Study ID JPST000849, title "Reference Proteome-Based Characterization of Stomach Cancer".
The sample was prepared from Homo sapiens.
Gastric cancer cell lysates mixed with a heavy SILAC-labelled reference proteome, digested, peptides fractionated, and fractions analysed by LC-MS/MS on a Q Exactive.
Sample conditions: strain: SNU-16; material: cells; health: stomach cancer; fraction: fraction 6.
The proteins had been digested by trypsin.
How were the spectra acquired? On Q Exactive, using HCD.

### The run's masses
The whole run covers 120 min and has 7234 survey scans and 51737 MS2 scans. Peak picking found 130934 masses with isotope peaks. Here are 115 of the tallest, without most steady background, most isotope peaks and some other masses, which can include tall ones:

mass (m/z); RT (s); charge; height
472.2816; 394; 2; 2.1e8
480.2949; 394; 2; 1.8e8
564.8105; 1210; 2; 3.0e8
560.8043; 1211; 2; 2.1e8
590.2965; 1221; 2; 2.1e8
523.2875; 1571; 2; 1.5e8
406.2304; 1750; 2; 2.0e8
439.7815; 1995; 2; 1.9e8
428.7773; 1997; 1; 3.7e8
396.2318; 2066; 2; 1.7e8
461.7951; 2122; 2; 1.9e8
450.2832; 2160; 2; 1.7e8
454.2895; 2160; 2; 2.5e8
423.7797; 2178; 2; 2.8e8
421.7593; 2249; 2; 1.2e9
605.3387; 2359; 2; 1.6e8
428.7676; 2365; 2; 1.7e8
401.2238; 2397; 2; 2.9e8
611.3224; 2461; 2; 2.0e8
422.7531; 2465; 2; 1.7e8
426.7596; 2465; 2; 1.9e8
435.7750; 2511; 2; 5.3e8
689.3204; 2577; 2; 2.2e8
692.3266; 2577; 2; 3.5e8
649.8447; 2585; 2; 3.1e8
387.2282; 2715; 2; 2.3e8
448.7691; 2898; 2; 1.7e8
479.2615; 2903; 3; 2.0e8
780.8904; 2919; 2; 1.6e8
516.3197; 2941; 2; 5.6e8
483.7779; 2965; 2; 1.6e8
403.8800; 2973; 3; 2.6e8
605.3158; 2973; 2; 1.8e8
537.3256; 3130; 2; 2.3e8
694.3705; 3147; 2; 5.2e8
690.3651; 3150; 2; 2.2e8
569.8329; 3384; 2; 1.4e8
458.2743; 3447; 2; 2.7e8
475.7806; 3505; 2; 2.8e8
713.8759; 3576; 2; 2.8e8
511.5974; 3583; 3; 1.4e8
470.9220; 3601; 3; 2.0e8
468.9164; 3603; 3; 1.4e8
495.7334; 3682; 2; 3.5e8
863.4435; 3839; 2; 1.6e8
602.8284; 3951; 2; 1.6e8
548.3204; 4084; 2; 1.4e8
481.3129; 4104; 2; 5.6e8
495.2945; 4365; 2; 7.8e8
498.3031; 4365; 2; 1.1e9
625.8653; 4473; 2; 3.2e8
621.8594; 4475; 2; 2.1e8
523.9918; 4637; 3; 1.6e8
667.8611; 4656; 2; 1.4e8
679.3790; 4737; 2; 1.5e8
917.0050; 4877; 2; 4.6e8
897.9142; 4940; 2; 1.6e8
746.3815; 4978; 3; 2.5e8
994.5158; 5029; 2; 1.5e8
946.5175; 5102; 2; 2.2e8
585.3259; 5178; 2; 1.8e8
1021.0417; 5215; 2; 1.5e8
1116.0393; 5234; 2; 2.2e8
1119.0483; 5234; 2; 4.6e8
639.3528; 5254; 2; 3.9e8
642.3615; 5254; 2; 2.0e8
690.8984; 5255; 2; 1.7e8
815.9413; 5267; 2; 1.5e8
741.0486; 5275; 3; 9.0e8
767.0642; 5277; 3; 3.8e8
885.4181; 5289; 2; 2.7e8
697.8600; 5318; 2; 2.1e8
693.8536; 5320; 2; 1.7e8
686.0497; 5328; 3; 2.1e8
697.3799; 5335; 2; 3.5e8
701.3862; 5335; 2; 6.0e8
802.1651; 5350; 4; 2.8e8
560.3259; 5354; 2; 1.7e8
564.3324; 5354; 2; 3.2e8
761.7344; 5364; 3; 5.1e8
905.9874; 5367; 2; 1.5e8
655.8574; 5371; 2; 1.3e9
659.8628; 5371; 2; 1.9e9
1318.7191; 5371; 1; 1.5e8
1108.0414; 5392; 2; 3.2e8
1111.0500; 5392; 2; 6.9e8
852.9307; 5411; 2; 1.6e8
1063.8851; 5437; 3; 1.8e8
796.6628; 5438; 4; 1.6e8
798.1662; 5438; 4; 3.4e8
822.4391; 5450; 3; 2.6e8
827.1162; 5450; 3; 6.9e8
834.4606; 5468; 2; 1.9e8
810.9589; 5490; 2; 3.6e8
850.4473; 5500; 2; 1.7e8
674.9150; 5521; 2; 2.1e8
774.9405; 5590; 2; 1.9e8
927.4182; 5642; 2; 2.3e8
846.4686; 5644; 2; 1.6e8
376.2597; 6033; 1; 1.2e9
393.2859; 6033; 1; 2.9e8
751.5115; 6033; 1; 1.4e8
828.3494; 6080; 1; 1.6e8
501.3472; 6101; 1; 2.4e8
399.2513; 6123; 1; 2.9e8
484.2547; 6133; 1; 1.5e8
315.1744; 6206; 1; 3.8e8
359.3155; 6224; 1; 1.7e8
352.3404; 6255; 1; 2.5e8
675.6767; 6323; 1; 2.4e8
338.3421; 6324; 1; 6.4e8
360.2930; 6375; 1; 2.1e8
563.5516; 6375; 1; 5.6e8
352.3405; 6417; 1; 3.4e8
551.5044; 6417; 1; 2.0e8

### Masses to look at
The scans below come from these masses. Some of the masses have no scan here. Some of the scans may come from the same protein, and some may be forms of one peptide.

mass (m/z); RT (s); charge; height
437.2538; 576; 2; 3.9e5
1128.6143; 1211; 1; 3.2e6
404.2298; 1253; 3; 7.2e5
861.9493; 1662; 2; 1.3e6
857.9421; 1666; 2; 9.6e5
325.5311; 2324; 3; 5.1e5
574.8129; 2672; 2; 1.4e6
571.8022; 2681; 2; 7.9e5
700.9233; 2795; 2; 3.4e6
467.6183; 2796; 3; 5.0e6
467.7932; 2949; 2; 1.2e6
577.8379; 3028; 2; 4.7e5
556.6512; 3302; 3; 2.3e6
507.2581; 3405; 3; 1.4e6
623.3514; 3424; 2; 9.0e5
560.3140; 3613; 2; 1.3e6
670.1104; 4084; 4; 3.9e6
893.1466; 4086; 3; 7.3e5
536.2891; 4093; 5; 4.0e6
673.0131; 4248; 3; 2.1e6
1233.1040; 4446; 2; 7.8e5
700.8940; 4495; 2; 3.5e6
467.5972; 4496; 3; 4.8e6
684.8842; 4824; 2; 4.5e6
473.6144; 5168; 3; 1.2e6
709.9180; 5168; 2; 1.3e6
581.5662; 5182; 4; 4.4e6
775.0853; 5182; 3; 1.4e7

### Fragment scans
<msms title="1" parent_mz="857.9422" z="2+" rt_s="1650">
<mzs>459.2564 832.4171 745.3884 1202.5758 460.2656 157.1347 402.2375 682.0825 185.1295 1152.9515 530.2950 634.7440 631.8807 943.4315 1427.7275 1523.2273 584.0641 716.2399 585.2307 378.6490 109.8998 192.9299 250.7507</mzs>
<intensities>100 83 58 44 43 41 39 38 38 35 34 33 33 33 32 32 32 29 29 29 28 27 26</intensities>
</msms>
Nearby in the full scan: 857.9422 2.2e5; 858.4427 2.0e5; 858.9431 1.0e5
Best hit: LALSQNQQSSGAAGPTGK (probable)
Peak assignments:
m/z 157.1347: a_2
m/z 185.1295: b_2
m/z 402.2375: y_4
m/z 459.2564: y_5
m/z 530.2950: y_6
m/z 745.3884: y_9
m/z 832.4171: y_10
m/z 1202.5758: y_13

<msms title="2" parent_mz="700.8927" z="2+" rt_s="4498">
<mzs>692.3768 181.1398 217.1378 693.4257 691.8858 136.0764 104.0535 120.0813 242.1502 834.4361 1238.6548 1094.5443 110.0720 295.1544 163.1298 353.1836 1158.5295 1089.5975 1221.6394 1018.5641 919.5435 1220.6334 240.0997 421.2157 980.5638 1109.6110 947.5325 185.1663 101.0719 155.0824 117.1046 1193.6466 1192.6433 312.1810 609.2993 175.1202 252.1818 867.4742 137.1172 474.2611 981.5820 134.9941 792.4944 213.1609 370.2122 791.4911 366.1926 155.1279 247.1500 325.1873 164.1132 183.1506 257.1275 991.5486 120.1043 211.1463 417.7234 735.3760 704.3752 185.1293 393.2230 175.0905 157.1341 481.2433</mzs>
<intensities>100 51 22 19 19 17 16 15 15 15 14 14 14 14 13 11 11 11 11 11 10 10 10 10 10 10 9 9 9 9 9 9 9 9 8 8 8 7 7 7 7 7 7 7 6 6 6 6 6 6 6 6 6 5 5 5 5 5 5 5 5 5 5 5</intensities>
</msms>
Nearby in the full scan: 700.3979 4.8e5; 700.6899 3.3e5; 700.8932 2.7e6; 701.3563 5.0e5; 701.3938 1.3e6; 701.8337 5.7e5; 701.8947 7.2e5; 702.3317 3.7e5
Best hit: R[Label:13C(6)]EELSNVLAAMR[Label:13C(6)] (secure)
Peak assignments:
m/z 104.0535: imm M
m/z 157.1341: LA-CO internal
m/z 163.1298: y_1-H2O
m/z 164.1132: y_1-NH3
m/z 181.1398: y_1
m/z 185.1293: LA internal
m/z 185.1663: VL-CO internal
m/z 213.1609: VL internal
m/z 295.1544: y_2-NH3
m/z 312.1810: y_2
m/z 325.1873: y_6-NH3++
m/z 366.1926: y_3-NH3
m/z 393.2230: a_3
m/z 417.7234: b_7++
m/z 421.2157: b_3
m/z 474.2611: b_8++
m/z 691.8858: prec-H2O++
m/z 692.3768: prec-NH3++
m/z 735.3760: b_6
m/z 834.4361: b_7
m/z 867.4742: y_8
m/z 947.5325: b_8
m/z 980.5638: y_9
m/z 1018.5641: b_9
m/z 1089.5975: b_10
m/z 1109.6110: y_10
m/z 1192.6433: a_11
m/z 1193.6466: a_11 13C
m/z 1220.6334: b_11
m/z 1221.6394: y_11-NH3
m/z 1238.6548: y_11

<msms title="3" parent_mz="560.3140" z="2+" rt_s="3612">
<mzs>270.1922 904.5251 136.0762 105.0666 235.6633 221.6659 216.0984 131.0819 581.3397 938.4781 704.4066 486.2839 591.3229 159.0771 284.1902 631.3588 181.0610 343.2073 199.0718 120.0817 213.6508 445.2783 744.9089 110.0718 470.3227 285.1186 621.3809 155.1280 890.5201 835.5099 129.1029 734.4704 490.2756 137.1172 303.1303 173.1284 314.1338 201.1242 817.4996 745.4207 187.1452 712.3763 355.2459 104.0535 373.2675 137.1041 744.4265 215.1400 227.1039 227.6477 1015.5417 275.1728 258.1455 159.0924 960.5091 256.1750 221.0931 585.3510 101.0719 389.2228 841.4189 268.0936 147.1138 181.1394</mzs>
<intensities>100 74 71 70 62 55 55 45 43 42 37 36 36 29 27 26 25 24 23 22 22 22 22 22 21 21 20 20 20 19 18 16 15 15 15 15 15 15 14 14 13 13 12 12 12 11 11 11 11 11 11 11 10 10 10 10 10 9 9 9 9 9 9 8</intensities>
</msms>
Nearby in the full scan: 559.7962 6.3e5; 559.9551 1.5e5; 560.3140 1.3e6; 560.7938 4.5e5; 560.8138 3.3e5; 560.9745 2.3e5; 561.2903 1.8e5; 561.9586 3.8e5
Best hit: SQSLLTFSTK[Label:13C(6)15N(2)] (secure)
Peak assignments:
m/z 101.0719: imm Q
m/z 120.0817: imm F
m/z 137.1172: y_1-H2O
m/z 155.1280: y_1
m/z 199.0718: b_2-NH3
m/z 216.0984: b_2
m/z 256.1750: y_2
m/z 285.1186: b_3-H2O
m/z 303.1303: b_3
m/z 343.2073: y_3
m/z 490.2756: y_4
m/z 591.3229: y_5
m/z 704.4066: y_6
m/z 817.4996: y_7
m/z 904.5251: y_8

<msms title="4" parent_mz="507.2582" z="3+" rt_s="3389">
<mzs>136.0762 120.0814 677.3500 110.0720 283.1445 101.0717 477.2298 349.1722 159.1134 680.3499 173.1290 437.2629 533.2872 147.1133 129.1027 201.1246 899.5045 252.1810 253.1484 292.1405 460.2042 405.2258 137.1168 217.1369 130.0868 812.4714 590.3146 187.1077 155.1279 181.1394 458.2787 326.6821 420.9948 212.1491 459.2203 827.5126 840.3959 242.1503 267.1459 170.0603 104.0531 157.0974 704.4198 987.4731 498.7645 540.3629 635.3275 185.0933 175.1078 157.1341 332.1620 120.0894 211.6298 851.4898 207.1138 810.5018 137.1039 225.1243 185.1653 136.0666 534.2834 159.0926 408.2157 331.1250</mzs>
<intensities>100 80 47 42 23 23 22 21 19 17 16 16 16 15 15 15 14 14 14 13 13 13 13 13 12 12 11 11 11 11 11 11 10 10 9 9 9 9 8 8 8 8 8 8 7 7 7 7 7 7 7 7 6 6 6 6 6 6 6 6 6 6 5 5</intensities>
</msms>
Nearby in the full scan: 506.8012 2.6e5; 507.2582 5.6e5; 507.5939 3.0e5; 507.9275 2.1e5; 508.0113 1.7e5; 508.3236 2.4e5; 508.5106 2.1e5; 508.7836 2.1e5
Best hit: PGHLQFYSLQSDK (secure)
Peak assignments:
m/z 101.0717: imm Q
m/z 110.0720: imm H
m/z 120.0814: imm F
m/z 129.1027: y_1-H2O
m/z 130.0868: y_1-NH3
m/z 136.0762: imm Y
m/z 147.1133: y_1
m/z 173.1290: SL-CO internal
m/z 201.1246: SL internal
m/z 242.1503: LQ internal
m/z 267.1459: b_5++
m/z 292.1405: b_3
m/z 331.1250: QSD internal
m/z 332.1620: b_6-NH3++
m/z 349.1722: y_3
m/z 405.2258: b_4
m/z 459.2203: y_4-H2O
m/z 460.2042: y_4-NH3
m/z 477.2298: y_4
m/z 533.2872: b_5
m/z 590.3146: y_5
m/z 677.3500: y_6
m/z 680.3499: b_6
m/z 840.3959: y_7
m/z 987.4731: y_8

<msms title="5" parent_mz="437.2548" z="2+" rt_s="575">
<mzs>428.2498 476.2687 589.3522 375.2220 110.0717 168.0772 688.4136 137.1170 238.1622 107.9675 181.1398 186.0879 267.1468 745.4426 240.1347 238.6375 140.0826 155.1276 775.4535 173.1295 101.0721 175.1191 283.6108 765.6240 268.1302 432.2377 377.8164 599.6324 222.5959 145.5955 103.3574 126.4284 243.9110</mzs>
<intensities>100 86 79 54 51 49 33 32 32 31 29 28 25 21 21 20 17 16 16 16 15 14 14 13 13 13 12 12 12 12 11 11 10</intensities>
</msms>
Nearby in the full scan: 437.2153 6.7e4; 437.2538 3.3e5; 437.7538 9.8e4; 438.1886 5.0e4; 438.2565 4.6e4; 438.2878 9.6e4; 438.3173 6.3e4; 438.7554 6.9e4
Best hit: QGVLTHGR[Label:13C(6)] (secure)
Peak assignments:
m/z 101.0721: a_1
m/z 110.0717: imm H
m/z 168.0772: b_2-H2O
m/z 181.1398: y_1
m/z 186.0879: b_2
m/z 238.1622: y_2
m/z 238.6375: y_4++
m/z 267.1468: b_3-H2O
m/z 268.1302: b_3-NH3
m/z 375.2220: y_3
m/z 428.2498: prec-H2O++
m/z 476.2687: y_4
m/z 589.3522: y_5
m/z 745.4426: y_7

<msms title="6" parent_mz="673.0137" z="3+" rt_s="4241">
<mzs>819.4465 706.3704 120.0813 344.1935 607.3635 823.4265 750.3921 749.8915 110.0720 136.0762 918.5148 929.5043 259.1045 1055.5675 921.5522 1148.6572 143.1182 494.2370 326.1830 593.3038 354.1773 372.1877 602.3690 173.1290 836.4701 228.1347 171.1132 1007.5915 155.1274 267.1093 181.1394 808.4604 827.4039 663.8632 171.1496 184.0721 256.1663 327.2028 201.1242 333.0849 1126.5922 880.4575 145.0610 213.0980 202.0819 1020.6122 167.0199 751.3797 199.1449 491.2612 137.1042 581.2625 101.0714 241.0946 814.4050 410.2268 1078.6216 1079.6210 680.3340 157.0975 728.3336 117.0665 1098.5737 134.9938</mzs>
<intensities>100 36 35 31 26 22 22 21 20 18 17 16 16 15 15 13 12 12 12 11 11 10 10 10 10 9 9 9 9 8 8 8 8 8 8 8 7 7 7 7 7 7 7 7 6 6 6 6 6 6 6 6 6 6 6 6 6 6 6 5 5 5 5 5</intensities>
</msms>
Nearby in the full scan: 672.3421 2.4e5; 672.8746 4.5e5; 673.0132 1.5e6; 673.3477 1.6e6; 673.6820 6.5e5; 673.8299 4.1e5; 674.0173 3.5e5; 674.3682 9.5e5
Best hit: GSGGLFSPSTAHVPDGALGQR[Label:13C(6)] (secure)
Peak assignments:
m/z 101.0714: imm Q
m/z 110.0720: imm H
m/z 117.0665: a_2
m/z 120.0813: imm F
m/z 143.1182: GL-CO internal
m/z 145.0610: b_2
m/z 171.1132: GL internal
m/z 181.1394: y_1
m/z 184.0721: b_3-H2O
m/z 202.0819: b_3
m/z 228.1347: GGL internal
m/z 241.0946: b_4-H2O
m/z 259.1045: b_4
m/z 344.1935: a_5
m/z 354.1773: b_5-H2O
m/z 372.1877: b_5
m/z 410.2268: y_8++
m/z 494.2370: PSTAH internal
m/z 593.3038: PSTAHV internal
m/z 607.3635: y_6
m/z 706.3704: y_14++
m/z 749.8915: y_15++
m/z 750.3921: y_15++ 13C
m/z 814.4050: y_16-H2O++
m/z 819.4465: y_8
m/z 823.4265: y_16++
m/z 918.5148: y_9
m/z 1055.5675: y_10
m/z 1126.5922: y_11

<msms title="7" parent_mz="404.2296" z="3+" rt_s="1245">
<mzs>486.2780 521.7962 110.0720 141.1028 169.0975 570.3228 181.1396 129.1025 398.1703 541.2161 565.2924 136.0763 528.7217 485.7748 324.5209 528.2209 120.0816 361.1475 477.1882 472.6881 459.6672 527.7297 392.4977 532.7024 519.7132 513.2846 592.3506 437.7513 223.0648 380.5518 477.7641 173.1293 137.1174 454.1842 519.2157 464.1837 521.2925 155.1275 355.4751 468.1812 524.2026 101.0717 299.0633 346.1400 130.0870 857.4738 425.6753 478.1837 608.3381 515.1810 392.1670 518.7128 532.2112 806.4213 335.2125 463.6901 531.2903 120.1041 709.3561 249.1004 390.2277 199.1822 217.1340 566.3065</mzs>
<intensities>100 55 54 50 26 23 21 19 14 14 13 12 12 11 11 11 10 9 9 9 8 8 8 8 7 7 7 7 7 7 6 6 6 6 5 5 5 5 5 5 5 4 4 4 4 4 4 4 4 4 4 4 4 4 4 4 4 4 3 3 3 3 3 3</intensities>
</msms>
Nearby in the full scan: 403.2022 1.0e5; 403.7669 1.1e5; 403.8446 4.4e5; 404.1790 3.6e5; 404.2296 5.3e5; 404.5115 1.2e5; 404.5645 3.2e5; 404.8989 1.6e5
Best hit: APAPFR[Label:13C(6)]PASER[Label:13C(6)] (secure)
Peak assignments:
m/z 120.0816: imm F
m/z 141.1028: a_2
m/z 169.0975: b_2
m/z 181.1396: y_1
m/z 324.5209: y_8+++
m/z 380.5518: y_10+++
m/z 437.7513: y_7++
m/z 477.7641: y_8-NH3++
m/z 486.2780: y_8++
m/z 513.2846: y_9-NH3++
m/z 521.7962: y_9++
m/z 570.3228: y_10++
m/z 857.4738: y_7-NH3

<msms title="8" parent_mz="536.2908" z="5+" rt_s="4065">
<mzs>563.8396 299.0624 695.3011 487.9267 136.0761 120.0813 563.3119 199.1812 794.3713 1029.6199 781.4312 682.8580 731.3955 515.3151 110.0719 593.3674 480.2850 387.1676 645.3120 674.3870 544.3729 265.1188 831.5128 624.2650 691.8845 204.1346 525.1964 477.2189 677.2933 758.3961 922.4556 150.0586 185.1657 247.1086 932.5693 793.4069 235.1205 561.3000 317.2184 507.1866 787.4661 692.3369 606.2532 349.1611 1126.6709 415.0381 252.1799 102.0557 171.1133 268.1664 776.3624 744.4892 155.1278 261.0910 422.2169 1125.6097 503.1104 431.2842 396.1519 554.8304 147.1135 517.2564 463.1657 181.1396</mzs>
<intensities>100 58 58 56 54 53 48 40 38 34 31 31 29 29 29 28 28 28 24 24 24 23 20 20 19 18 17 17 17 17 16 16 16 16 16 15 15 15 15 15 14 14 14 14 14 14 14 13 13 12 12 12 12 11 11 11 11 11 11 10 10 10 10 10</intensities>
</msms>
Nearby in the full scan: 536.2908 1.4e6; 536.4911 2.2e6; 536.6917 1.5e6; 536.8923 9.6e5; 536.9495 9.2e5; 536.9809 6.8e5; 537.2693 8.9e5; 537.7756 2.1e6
Best hit: EEHEVAVLGAPHNPAPPTSTVIHIR[Label:13C(6)] (secure)
Peak assignments:
m/z 102.0557: a_1
m/z 110.0719: imm H
m/z 181.1396: y_1
m/z 349.1611: PHN internal
m/z 396.1519: b_3
m/z 431.2842: y_3
m/z 507.1866: b_4-H2O
m/z 515.3151: y_9++
m/z 517.2564: PHNPA internal
m/z 525.1964: b_4
m/z 544.3729: y_4
m/z 554.8304: y_10-H2O++
m/z 563.8396: y_10++
m/z 606.2532: b_5-H2O
m/z 624.2650: b_5
m/z 677.2933: b_6-H2O
m/z 692.3369: b_13++
m/z 695.3011: b_6
m/z 744.4892: y_6
m/z 776.3624: b_7-H2O
m/z 794.3713: b_7
m/z 831.5128: y_7
m/z 932.5693: y_8
m/z 1029.6199: y_9
m/z 1126.6709: y_10

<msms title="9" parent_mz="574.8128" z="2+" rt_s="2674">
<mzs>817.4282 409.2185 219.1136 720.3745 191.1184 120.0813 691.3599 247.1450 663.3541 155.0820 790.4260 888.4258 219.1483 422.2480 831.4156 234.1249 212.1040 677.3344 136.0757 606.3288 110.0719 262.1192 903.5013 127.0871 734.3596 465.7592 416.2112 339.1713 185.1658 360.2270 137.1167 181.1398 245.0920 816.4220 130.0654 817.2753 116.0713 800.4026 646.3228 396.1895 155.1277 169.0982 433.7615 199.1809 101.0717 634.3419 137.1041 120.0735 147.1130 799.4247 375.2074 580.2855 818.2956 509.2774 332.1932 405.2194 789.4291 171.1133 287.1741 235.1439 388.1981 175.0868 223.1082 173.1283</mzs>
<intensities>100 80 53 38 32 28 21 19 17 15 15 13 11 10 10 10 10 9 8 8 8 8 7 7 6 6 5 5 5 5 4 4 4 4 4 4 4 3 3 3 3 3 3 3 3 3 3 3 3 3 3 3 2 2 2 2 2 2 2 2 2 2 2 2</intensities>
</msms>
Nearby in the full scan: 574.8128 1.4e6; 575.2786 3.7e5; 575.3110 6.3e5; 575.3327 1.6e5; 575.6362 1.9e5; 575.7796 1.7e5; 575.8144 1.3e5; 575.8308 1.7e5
Best hit: AFIPGGPSPGSR[Label:13C(6)] (secure)
Peak assignments:
m/z 120.0813: imm F
m/z 127.0871: PG-CO internal
m/z 155.0820: PG internal
m/z 181.1398: y_1
m/z 191.1184: a_2
m/z 212.1040: PGG internal
m/z 219.1136: b_2
m/z 396.1895: PGGPS internal
m/z 405.2194: y_4-NH3
m/z 409.2185: y_9++
m/z 422.2480: y_4
m/z 465.7592: y_10++
m/z 509.2774: y_5
m/z 606.3288: y_6
m/z 646.3228: y_7-NH3
m/z 663.3541: y_7
m/z 720.3745: y_8
m/z 799.4247: y_9-H2O
m/z 800.4026: y_9-NH3
m/z 817.4282: y_9

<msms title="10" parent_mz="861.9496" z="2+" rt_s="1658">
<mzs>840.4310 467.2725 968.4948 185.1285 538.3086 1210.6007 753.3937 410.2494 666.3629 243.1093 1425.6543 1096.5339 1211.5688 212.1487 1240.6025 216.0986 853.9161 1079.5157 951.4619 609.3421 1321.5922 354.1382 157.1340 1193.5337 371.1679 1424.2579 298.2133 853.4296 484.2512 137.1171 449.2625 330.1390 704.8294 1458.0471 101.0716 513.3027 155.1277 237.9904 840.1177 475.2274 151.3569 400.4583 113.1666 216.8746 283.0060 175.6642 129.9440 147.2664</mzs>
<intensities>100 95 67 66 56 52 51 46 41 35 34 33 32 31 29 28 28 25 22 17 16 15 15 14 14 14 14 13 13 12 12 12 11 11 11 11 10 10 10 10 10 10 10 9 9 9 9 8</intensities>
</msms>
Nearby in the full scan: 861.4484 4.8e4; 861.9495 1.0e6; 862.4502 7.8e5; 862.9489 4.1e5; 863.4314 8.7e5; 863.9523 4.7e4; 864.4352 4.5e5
Against scan 1, this peptide measures about 8.01 Da heavier. The peaks in common include that scan's b_2. Shifted by that mass: scan 1's y_4 to 410.2494, y_5 to 467.2725, y_6 to 538.3086, y_9 to 753.3937, y_10 to 840.4310.
Best hit: LALSQNQQSSGAAGPTGK[Label:13C(6)15N(2)] (secure)
Peak assignments:
m/z 101.0716: imm Q
m/z 137.1171: y_1-H2O
m/z 155.1277: y_1
m/z 157.1340: a_2
m/z 185.1285: b_2
m/z 212.1487: y_2
m/z 216.0986: SQ internal
m/z 243.1093: QN internal
m/z 298.2133: b_3
m/z 330.1390: SQN internal
m/z 371.1679: QNQ internal
m/z 410.2494: y_4
m/z 449.2625: y_5-H2O
m/z 467.2725: y_5
m/z 513.3027: b_5
m/z 538.3086: y_6
m/z 609.3421: y_7
m/z 666.3629: y_8
m/z 704.8294: y_15-NH3++
m/z 753.3937: y_9
m/z 840.4310: y_10
m/z 853.4296: prec-NH3++
m/z 951.4619: y_11-NH3
m/z 968.4948: y_11
m/z 1079.5157: y_12-NH3
m/z 1096.5339: y_12
m/z 1210.6007: y_13
m/z 1425.6543: y_15

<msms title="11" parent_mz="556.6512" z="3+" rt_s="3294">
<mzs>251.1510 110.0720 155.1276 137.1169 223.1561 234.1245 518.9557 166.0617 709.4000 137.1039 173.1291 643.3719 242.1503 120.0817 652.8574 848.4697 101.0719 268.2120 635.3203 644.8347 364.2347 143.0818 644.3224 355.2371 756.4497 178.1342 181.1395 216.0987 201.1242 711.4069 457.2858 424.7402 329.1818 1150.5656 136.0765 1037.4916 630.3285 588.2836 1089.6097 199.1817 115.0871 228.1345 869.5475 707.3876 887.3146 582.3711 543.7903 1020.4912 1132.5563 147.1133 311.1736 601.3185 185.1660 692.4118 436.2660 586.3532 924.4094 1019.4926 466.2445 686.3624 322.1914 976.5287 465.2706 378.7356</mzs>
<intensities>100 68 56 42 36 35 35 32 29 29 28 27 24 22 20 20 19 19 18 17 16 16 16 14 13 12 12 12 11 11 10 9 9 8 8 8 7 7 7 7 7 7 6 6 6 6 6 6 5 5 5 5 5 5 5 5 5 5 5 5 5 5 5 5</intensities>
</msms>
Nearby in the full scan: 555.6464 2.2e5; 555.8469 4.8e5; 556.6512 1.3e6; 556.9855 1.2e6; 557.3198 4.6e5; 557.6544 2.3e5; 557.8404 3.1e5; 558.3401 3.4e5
Best hit: LHISQLQHENSILK[Label:13C(6)15N(2)] (secure)
Peak assignments:
m/z 101.0719: imm Q
m/z 110.0720: imm H
m/z 137.1169: y_1-H2O
m/z 155.1276: y_1
m/z 173.1291: IS-CO internal
m/z 201.1242: IS internal
m/z 216.0987: SQ internal
m/z 223.1561: a_2
m/z 242.1503: QL internal
m/z 251.1510: b_2
m/z 268.2120: y_2
m/z 311.1736: ISQ-H2O internal
m/z 329.1818: ISQ internal
m/z 364.2347: b_3
m/z 424.7402: y_7++
m/z 466.2445: HISQ internal
m/z 518.9557: y_13+++
m/z 543.7903: b_9++
m/z 582.3711: y_5
m/z 635.3203: b_11-H2O++
m/z 644.3224: b_11++
m/z 652.8574: y_11++
m/z 692.4118: b_6
m/z 709.4000: y_12++
m/z 711.4069: y_6
m/z 848.4697: y_7
m/z 976.5287: y_8
m/z 1089.6097: y_9

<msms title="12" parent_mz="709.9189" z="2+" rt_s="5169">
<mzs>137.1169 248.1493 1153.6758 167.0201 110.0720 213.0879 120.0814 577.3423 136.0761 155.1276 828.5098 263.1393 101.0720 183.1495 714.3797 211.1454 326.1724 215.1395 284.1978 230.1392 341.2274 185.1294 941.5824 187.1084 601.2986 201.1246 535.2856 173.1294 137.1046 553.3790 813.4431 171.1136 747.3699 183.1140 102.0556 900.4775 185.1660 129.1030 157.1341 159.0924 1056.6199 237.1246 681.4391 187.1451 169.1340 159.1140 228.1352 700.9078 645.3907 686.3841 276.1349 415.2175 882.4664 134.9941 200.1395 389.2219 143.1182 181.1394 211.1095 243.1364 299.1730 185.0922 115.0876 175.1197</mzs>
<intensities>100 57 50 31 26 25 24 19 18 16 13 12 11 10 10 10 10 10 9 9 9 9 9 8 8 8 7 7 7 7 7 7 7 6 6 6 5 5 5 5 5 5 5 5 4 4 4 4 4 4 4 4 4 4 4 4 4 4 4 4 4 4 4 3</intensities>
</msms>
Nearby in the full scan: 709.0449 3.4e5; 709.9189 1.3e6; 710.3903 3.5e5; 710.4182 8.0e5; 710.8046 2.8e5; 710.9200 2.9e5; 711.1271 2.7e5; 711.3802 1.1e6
Best hit: EK[Label:13C(6)15N(2)]PDIFQLVSVK[Label:13C(6)15N(2)] (secure)
Peak assignments:
m/z 101.0720: imm Q
m/z 102.0556: a_1
m/z 120.0814: imm F
m/z 137.1169: y_1-H2O
m/z 155.1276: y_1
m/z 248.1493: b_2-H2O
m/z 326.1724: PDI internal
m/z 341.2274: y_3
m/z 389.2219: IFQ internal
m/z 553.3790: y_5
m/z 577.3423: y_10++
m/z 601.2986: PDIFQ internal
m/z 645.3907: y_11++
m/z 681.4391: y_6
m/z 700.9078: prec-H2O++
m/z 714.3797: PDIFQL internal
m/z 828.5098: y_7
m/z 941.5824: y_8
m/z 1056.6199: y_9
m/z 1153.6758: y_10

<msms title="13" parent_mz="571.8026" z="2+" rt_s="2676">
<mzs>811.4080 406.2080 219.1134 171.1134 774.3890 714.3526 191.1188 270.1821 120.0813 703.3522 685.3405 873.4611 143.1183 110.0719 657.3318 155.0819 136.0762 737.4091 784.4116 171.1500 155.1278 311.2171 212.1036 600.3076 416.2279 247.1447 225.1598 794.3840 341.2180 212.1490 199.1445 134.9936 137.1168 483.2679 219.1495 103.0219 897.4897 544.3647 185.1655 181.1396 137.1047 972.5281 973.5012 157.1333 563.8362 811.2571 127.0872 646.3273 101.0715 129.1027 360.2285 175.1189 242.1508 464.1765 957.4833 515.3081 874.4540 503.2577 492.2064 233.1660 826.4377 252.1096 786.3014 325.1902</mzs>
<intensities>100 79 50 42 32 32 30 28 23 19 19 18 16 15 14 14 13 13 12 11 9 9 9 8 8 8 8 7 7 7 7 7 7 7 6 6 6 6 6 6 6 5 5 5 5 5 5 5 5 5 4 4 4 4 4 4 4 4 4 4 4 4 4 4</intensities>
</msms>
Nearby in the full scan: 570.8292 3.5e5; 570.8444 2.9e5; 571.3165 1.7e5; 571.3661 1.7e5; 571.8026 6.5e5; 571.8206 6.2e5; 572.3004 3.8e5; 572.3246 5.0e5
Compared with scan 9, the neutral mass is about 6.02 Da lighter. Recurring here: that scan's b_2. Moved by the same mass: that scan's y_1 to 175.1189, y_4 to 416.2279, y_5 to 503.2577, y_6 to 600.3076, y_7 to 657.3318.
Best hit: AFIPGGPSPGSR (secure)
Peak assignments:
m/z 120.0813: imm F
m/z 127.0872: PG-CO internal
m/z 155.0819: PG internal
m/z 175.1189: y_1
m/z 191.1188: a_2
m/z 212.1036: PGG internal
m/z 219.1134: b_2
m/z 325.1902: IPGG internal
m/z 406.2080: y_9++
m/z 416.2279: y_4
m/z 503.2577: y_5
m/z 600.3076: y_6
m/z 657.3318: y_7
m/z 714.3526: y_8
m/z 794.3840: y_9-NH3
m/z 811.4080: y_9

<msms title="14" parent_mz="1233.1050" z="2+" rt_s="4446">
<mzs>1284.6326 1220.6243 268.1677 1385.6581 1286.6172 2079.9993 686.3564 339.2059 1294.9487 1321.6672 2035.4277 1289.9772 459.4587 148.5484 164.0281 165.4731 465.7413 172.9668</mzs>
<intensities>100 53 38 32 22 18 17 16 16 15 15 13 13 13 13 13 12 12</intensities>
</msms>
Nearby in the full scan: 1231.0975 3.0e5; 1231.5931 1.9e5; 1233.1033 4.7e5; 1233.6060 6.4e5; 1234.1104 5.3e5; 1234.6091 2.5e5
Best hit: ATLVESSTSGFTPGGGGSSVSM[Oxidation]IASR[Label:13C(6)] (uncertain)
Peak assignments:
m/z 268.1677: y_2
m/z 339.2059: y_3
m/z 686.3564: y_6
m/z 1220.6243: y_14-CH4SO
m/z 1284.6326: y_14
m/z 1321.6672: y_15-CH4SO
m/z 1385.6581: y_15

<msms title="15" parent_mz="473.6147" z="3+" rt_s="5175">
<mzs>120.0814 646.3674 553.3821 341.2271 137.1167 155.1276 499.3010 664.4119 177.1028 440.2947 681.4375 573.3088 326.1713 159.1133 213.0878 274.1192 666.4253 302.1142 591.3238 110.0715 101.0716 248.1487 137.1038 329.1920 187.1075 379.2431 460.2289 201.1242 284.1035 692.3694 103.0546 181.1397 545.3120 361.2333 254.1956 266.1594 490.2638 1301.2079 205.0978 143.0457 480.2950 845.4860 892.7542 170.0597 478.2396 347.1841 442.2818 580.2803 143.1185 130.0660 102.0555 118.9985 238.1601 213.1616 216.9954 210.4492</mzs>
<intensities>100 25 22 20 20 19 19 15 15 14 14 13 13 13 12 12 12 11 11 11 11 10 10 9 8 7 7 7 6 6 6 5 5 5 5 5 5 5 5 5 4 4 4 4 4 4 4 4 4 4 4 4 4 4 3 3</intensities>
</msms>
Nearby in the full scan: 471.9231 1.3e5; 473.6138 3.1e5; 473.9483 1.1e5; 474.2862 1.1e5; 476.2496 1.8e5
The same neutral mass as scan 12, in a different charge state and at about the same time. Shared peaks include that scan's y_1, y_3, y_5 and y_6.
Best hit: EK[Label:13C(6)15N(2)]PDIFQLVSVK[Label:13C(6)15N(2)] (secure)
Peak assignments:
m/z 101.0716: imm Q
m/z 102.0555: a_1
m/z 120.0814: imm F
m/z 137.1167: y_1-H2O
m/z 155.1276: y_1
m/z 159.1133: VS-CO internal
m/z 187.1075: VS internal
m/z 213.0878: PD internal
m/z 213.1616: LV internal
m/z 238.1601: a_2
m/z 248.1487: b_2-H2O
m/z 254.1956: y_2
m/z 266.1594: b_2
m/z 326.1713: PDI internal
m/z 341.2271: y_3
m/z 440.2947: y_4
m/z 460.2289: b_4-H2O
m/z 478.2396: b_4
m/z 490.2638: b_8++
m/z 553.3821: y_5
m/z 573.3088: b_5-H2O
m/z 591.3238: b_5
m/z 664.4119: y_6-NH3
m/z 681.4375: y_6

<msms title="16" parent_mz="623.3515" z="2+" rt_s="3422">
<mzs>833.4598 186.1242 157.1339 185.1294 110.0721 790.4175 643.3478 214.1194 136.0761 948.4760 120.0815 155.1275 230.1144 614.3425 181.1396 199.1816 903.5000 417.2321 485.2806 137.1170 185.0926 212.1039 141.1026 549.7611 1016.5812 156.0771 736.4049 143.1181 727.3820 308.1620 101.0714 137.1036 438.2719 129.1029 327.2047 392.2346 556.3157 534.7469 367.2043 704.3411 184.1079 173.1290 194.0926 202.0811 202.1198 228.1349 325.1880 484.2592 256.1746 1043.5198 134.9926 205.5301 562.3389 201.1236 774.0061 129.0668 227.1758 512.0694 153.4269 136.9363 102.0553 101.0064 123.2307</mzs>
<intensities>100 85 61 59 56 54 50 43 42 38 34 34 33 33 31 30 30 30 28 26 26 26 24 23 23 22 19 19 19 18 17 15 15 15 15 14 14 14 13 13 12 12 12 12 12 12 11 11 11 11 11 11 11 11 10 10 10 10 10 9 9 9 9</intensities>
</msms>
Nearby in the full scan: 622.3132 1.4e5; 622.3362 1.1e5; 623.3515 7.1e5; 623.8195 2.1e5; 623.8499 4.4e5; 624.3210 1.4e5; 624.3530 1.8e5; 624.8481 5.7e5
Best hit: QTLLFSATQTK[Label:13C(6)15N(2)] (secure)
Peak assignments:
m/z 101.0714: a_1
m/z 120.0815: imm F
m/z 137.1170: y_1-H2O
m/z 155.1275: y_1
m/z 202.1198: a_2
m/z 212.1039: b_2-H2O
m/z 230.1144: b_2
m/z 256.1746: y_2
m/z 325.1880: b_3-H2O
m/z 367.2043: y_3-NH3
m/z 438.2719: b_4-H2O
m/z 485.2806: y_4
m/z 556.3157: y_5
m/z 614.3425: prec-H2O++
m/z 643.3478: y_6
m/z 790.4175: y_7
m/z 903.5000: y_8
m/z 1016.5812: y_9

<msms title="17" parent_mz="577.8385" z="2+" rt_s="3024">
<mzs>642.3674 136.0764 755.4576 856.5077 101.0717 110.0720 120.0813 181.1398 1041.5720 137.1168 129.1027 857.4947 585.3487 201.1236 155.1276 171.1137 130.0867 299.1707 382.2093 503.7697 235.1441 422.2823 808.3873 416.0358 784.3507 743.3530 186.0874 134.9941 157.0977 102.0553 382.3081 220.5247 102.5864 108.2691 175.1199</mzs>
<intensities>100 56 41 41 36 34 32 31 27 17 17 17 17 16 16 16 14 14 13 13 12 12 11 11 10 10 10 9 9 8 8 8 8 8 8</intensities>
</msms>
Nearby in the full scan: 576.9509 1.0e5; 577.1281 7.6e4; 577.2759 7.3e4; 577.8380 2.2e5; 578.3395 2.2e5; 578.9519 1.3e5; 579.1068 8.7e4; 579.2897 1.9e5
Best hit: IGQTIGYQIR[Label:13C(6)] (secure)
Peak assignments:
m/z 101.0717: imm Q
m/z 136.0764: imm Y
m/z 171.1137: b_2
m/z 181.1398: y_1
m/z 186.0874: GQ internal
m/z 299.1707: b_3
m/z 382.2093: b_4-H2O
m/z 422.2823: y_3
m/z 585.3487: y_4
m/z 642.3674: y_5
m/z 755.4576: y_6
m/z 856.5077: y_7
m/z 1041.5720: y_9

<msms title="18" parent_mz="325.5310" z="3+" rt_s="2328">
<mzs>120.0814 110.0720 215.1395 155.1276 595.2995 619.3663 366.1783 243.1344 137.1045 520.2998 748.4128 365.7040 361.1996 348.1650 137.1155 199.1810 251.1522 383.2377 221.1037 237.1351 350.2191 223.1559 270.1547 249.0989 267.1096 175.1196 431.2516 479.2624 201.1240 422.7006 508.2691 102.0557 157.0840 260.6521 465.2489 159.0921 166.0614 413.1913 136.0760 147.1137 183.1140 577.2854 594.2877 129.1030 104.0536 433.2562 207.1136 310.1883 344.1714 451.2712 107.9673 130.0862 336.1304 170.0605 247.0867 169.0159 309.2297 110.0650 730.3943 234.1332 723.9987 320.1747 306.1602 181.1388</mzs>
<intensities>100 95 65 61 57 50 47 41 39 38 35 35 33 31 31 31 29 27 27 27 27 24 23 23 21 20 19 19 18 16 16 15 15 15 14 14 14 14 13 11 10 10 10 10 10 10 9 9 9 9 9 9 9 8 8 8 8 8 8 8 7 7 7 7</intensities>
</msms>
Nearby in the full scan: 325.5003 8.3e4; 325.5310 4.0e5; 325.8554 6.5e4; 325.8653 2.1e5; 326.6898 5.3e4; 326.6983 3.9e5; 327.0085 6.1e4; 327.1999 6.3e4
Best hit: ILEVHIDK[Label:13C(6)15N(2)] (secure)
Peak assignments:
m/z 102.0557: imm E
m/z 110.0720: imm H
m/z 137.1155: y_1-H2O
m/z 155.1276: y_1
m/z 199.1810: a_2
m/z 260.6521: y_4++
m/z 270.1547: y_2
m/z 310.1883: y_5++
m/z 348.1650: EVH-H2O internal
m/z 350.2191: VHI internal
m/z 365.7040: y_6-H2O++
m/z 366.1783: EVH internal
m/z 383.2377: y_3
m/z 431.2516: y_7++
m/z 465.2489: VHID internal
m/z 479.2624: LEVH internal
m/z 520.2998: y_4
m/z 619.3663: y_5
m/z 730.3943: y_6-H2O
m/z 748.4128: y_6

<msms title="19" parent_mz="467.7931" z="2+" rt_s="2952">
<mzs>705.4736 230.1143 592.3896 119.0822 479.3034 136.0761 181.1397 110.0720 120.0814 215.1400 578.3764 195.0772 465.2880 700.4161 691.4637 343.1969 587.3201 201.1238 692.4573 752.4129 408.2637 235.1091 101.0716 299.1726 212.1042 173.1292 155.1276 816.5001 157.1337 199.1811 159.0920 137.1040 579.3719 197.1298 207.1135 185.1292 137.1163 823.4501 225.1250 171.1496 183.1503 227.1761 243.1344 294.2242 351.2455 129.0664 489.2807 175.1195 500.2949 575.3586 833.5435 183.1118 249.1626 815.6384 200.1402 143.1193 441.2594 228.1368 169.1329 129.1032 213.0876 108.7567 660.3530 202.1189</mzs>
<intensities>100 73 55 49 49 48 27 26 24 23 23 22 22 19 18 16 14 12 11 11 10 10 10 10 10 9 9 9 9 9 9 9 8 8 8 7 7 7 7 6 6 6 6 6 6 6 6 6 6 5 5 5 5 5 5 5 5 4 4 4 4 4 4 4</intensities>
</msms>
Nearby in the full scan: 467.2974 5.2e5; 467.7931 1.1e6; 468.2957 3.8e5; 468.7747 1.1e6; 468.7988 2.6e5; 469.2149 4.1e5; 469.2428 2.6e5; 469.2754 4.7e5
Best hit: TQLLGQLR[Label:13C(6)] (secure)
Peak assignments:
m/z 101.0716: imm Q
m/z 181.1397: y_1
m/z 202.1189: a_2
m/z 212.1042: b_2-H2O
m/z 213.0876: b_2-NH3
m/z 230.1143: b_2
m/z 294.2242: y_2
m/z 299.1726: LGQ internal
m/z 343.1969: b_3
m/z 479.3034: y_4
m/z 575.3586: y_5-NH3
m/z 592.3896: y_5
m/z 705.4736: y_6
m/z 816.5001: y_7-NH3

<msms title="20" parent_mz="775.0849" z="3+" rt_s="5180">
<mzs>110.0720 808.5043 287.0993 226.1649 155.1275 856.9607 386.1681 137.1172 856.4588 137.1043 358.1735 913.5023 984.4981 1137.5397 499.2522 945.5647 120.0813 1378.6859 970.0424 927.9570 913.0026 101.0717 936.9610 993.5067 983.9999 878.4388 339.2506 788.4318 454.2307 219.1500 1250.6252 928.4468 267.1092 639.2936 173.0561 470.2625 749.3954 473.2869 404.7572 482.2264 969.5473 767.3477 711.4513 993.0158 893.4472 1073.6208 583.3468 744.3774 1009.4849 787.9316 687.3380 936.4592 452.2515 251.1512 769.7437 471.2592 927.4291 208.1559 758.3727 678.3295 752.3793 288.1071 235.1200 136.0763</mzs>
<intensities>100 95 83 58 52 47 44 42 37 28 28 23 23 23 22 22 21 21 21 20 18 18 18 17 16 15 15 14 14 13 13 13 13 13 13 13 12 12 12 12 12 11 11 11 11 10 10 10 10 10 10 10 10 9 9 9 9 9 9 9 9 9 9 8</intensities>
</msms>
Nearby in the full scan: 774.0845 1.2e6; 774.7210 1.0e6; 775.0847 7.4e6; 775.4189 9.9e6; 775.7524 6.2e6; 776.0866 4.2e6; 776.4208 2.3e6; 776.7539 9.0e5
Best hit: DGNVLLHEMQIQHPTASLIAK[Label:13C(6)15N(2)] (secure)
Peak assignments:
m/z 101.0717: imm Q
m/z 110.0720: imm H
m/z 137.1172: y_1-H2O
m/z 155.1275: y_1
m/z 173.0561: b_2
m/z 208.1559: y_2-H2O
m/z 226.1649: y_2
m/z 235.1200: HP internal
m/z 251.1512: LH internal
m/z 267.1092: HE internal
m/z 287.0993: b_3
m/z 339.2506: y_3
m/z 358.1735: a_4
m/z 386.1681: b_4
m/z 404.7572: y_8++
m/z 470.2625: PTASL internal
m/z 471.2592: a_5
m/z 473.2869: y_9++
m/z 482.2264: b_5-NH3
m/z 499.2522: b_5
m/z 583.3468: PTASLI internal
m/z 711.4513: y_7
m/z 749.3954: b_7
m/z 758.3727: b_13++
m/z 787.9316: y_14++
m/z 788.4318: y_14++ 13C
m/z 808.5043: y_8
m/z 856.4588: y_15++
m/z 856.9607: y_15++ 13C
m/z 878.4388: b_8
m/z 913.0026: y_16++
m/z 913.5023: y_16++ 13C
m/z 936.4592: b_17++
m/z 936.9610: b_17++ 13C
m/z 945.5647: y_9
m/z 969.5473: y_17++
m/z 970.0424: y_17++ 13C
m/z 983.9999: b_18-H2O++
m/z 984.4981: b_18-NH3++
m/z 1009.4849: b_9
m/z 1073.6208: y_10
m/z 1137.5397: b_10
m/z 1250.6252: b_11
m/z 1378.6859: b_12

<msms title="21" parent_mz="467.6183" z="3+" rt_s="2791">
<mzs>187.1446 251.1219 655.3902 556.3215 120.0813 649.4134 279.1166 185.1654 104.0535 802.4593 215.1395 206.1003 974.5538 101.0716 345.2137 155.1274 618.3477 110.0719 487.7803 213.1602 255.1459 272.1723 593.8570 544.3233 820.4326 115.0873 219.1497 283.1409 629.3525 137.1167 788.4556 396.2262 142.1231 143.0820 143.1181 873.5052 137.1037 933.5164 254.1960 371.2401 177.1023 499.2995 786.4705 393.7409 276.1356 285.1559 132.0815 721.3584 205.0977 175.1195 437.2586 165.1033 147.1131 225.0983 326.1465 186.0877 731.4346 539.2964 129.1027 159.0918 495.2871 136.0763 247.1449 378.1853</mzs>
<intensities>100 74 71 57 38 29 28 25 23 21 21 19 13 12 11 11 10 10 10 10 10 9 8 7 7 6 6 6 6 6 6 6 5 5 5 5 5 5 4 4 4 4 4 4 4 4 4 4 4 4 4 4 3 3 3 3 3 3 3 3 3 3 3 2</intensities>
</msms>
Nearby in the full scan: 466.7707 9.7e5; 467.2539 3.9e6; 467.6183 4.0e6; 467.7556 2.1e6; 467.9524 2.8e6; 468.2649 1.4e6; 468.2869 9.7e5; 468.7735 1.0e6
Best hit: TIVITSHPGQIVK[Label:13C(6)15N(2)] (secure)
Peak assignments:
m/z 101.0716: imm Q
m/z 110.0719: imm H
m/z 137.1167: y_1-H2O
m/z 155.1274: y_1
m/z 187.1446: a_2
m/z 215.1395: b_2
m/z 254.1960: y_2
m/z 283.1409: PGQ internal
m/z 326.1465: TSH internal
m/z 393.7409: y_7++
m/z 396.2262: PGQI internal
m/z 437.2586: y_8++
m/z 487.7803: y_9++
m/z 544.3233: y_10++
m/z 593.8570: y_11++
m/z 649.4134: y_6
m/z 786.4705: y_7
m/z 873.5052: y_8
m/z 974.5538: y_9

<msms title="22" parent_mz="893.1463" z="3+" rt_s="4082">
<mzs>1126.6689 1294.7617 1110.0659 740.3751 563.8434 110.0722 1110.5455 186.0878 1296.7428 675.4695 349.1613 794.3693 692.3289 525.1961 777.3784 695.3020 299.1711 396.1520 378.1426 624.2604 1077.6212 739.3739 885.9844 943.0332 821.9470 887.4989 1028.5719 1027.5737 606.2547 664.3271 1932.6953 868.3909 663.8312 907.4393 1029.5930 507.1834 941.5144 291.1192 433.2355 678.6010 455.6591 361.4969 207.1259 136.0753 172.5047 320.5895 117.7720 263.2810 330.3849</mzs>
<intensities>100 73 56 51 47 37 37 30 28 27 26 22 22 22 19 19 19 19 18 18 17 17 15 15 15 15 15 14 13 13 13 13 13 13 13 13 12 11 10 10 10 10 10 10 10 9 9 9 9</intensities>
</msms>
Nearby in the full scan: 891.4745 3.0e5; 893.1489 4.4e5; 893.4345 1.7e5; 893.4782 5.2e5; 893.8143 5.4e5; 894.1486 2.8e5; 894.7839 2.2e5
Same neutral mass as scan 8, in a different charge state and at about the same time. Recurring here: that scan's b_3, b_4, b_5, b_6, b_7, b_13++, y_10 and y_10++.
Best hit: EEHEVAVLGAPHNPAPPTSTVIHIR[Label:13C(6)] (probable)
Peak assignments:
m/z 110.0722: imm H
m/z 349.1613: PHN internal
m/z 378.1426: b_3-H2O
m/z 396.1520: b_3
m/z 507.1834: b_4-H2O
m/z 525.1961: b_4
m/z 563.8434: y_10++
m/z 606.2547: b_5-H2O
m/z 624.2604: b_5
m/z 692.3289: b_13++
m/z 695.3020: b_6
m/z 794.3693: b_7
m/z 821.9470: y_15++
m/z 885.9844: y_17++
m/z 907.4393: b_8
m/z 1027.5737: y_20++
m/z 1126.6689: y_10
m/z 1294.7617: y_12

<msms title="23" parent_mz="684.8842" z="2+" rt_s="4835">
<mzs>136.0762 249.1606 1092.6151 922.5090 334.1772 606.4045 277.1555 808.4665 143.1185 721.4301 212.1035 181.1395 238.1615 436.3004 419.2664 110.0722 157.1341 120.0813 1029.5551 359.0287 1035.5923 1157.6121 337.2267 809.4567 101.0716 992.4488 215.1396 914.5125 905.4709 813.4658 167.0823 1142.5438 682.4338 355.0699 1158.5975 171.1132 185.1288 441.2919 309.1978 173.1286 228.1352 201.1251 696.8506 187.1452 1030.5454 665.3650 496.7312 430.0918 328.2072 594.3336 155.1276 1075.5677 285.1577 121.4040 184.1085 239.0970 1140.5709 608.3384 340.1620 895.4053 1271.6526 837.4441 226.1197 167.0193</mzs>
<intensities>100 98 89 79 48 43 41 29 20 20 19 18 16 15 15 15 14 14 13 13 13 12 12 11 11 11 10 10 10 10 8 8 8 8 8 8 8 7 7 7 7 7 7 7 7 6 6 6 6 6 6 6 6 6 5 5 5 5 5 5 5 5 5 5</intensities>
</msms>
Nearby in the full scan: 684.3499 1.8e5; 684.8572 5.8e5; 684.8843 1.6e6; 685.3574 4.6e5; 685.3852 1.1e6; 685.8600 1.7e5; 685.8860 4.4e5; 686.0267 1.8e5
Best hit: YLGINSDGLVVGR[Label:13C(6)] (secure)
Peak assignments:
m/z 136.0762: imm Y
m/z 143.1185: LG-CO internal
m/z 171.1132: LG internal
m/z 181.1395: y_1
m/z 228.1352: IN internal
m/z 238.1615: y_2
m/z 249.1606: a_2
m/z 277.1555: b_2
m/z 285.1577: GIN internal
m/z 334.1772: b_3
m/z 337.2267: y_3
m/z 436.3004: y_4
m/z 606.4045: y_6
m/z 721.4301: y_7
m/z 808.4665: y_8
m/z 922.5090: y_9
m/z 1035.5923: y_10
m/z 1092.6151: y_11

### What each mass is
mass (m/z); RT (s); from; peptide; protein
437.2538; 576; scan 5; QGVLTHGR[Label:13C(6)]; RPS6
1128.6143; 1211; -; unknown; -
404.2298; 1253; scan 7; APAPFR[Label:13C(6)]PASER[Label:13C(6)]; TNKS1BP1
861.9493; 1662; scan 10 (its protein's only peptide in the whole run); LALSQNQQSSGAAGPTGK[Label:13C(6)15N(2)]; LUC7L3 (rests on one peptide)
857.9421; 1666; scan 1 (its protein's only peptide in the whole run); LALSQNQQSSGAAGPTGK; LUC7L3 (rests on one peptide)
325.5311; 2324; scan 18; ILEVHIDK[Label:13C(6)15N(2)]; DNAJA1
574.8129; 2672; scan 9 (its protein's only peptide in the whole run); AFIPGGPSPGSR[Label:13C(6)]; PLBD2 (rests on one peptide)
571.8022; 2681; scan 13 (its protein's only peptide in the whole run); AFIPGGPSPGSR; PLBD2 (rests on one peptide)
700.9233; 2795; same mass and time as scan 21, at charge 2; TIVITSHPGQIVK[Label:13C(6)15N(2)]; DNAJA1
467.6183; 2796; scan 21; TIVITSHPGQIVK[Label:13C(6)15N(2)]; DNAJA1
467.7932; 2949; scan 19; TQLLGQLR[Label:13C(6)]; YTHDC2
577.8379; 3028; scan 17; IGQTIGYQIR[Label:13C(6)]; YTHDC2
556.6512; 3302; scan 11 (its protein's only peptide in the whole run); LHISQLQHENSILK[Label:13C(6)15N(2)]; DCTN1 (or a close relative) (rests on one peptide)
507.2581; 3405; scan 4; PGHLQFYSLQSDK; WDR75
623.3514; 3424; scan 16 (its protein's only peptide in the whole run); QTLLFSATQTK[Label:13C(6)15N(2)]; DDX10 (rests on one peptide)
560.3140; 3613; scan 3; SQSLLTFSTK[Label:13C(6)15N(2)]; WDR75
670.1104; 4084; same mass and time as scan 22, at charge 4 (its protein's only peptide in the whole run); EEHEVAVLGAPHNPAPPTSTVIHIR[Label:13C(6)]; IFITM3 (rests on one peptide)
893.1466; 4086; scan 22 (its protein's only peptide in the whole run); EEHEVAVLGAPHNPAPPTSTVIHIR[Label:13C(6)]; IFITM3 (rests on one peptide)
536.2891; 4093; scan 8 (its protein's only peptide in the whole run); EEHEVAVLGAPHNPAPPTSTVIHIR[Label:13C(6)]; IFITM3 (rests on one peptide)
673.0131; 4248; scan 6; GSGGLFSPSTAHVPDGALGQR[Label:13C(6)]; TNKS1BP1
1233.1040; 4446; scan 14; ATLVESSTSGFTPGGGGSSVSM[Oxidation]IASR[Label:13C(6)] (uncertain); NASP, if the peptide is right
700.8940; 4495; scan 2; R[Label:13C(6)]EELSNVLAAMR[Label:13C(6)]; RPL36
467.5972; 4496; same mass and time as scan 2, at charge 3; R[Label:13C(6)]EELSNVLAAMR[Label:13C(6)]; RPL36
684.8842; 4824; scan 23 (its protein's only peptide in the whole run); YLGINSDGLVVGR[Label:13C(6)]; FRG1 (rests on one peptide)
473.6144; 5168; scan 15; EK[Label:13C(6)15N(2)]PDIFQLVSVK[Label:13C(6)15N(2)]; WDR75
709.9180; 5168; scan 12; EK[Label:13C(6)15N(2)]PDIFQLVSVK[Label:13C(6)15N(2)]; WDR75
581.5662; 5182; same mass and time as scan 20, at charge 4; DGNVLLHEMQIQHPTASLIAK[Label:13C(6)15N(2)]; CCT6A
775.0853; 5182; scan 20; DGNVLLHEMQIQHPTASLIAK[Label:13C(6)15N(2)]; CCT6A

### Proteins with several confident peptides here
- Scans 3, 4, 12 and 15: 3 peptides of WD repeat-containing protein 75 (WDR75, Q8IWA0). These scans cover residues 122-133, 355-367 and 662-671 of its 830 residues.
- Scans 6 and 7: 2 peptides of 182 kDa tankyrase-1-binding protein (TNKS1BP1, Q9C0C2). These scans cover residues 145-155 and 1023-1043 of its 1729 residues.
- Scans 17 and 19: 2 peptides of 3'-5' RNA helicase YTHDC2 (YTHDC2, Q9H6S0). These scans cover residues 268-277 and 938-945 of its 1430 residues.
- Scans 18 and 21: 2 peptides of DnaJ homolog subfamily A member 1 (DNAJA1, P31689). These scans cover residues 207-214 and 284-296 of its 397 residues.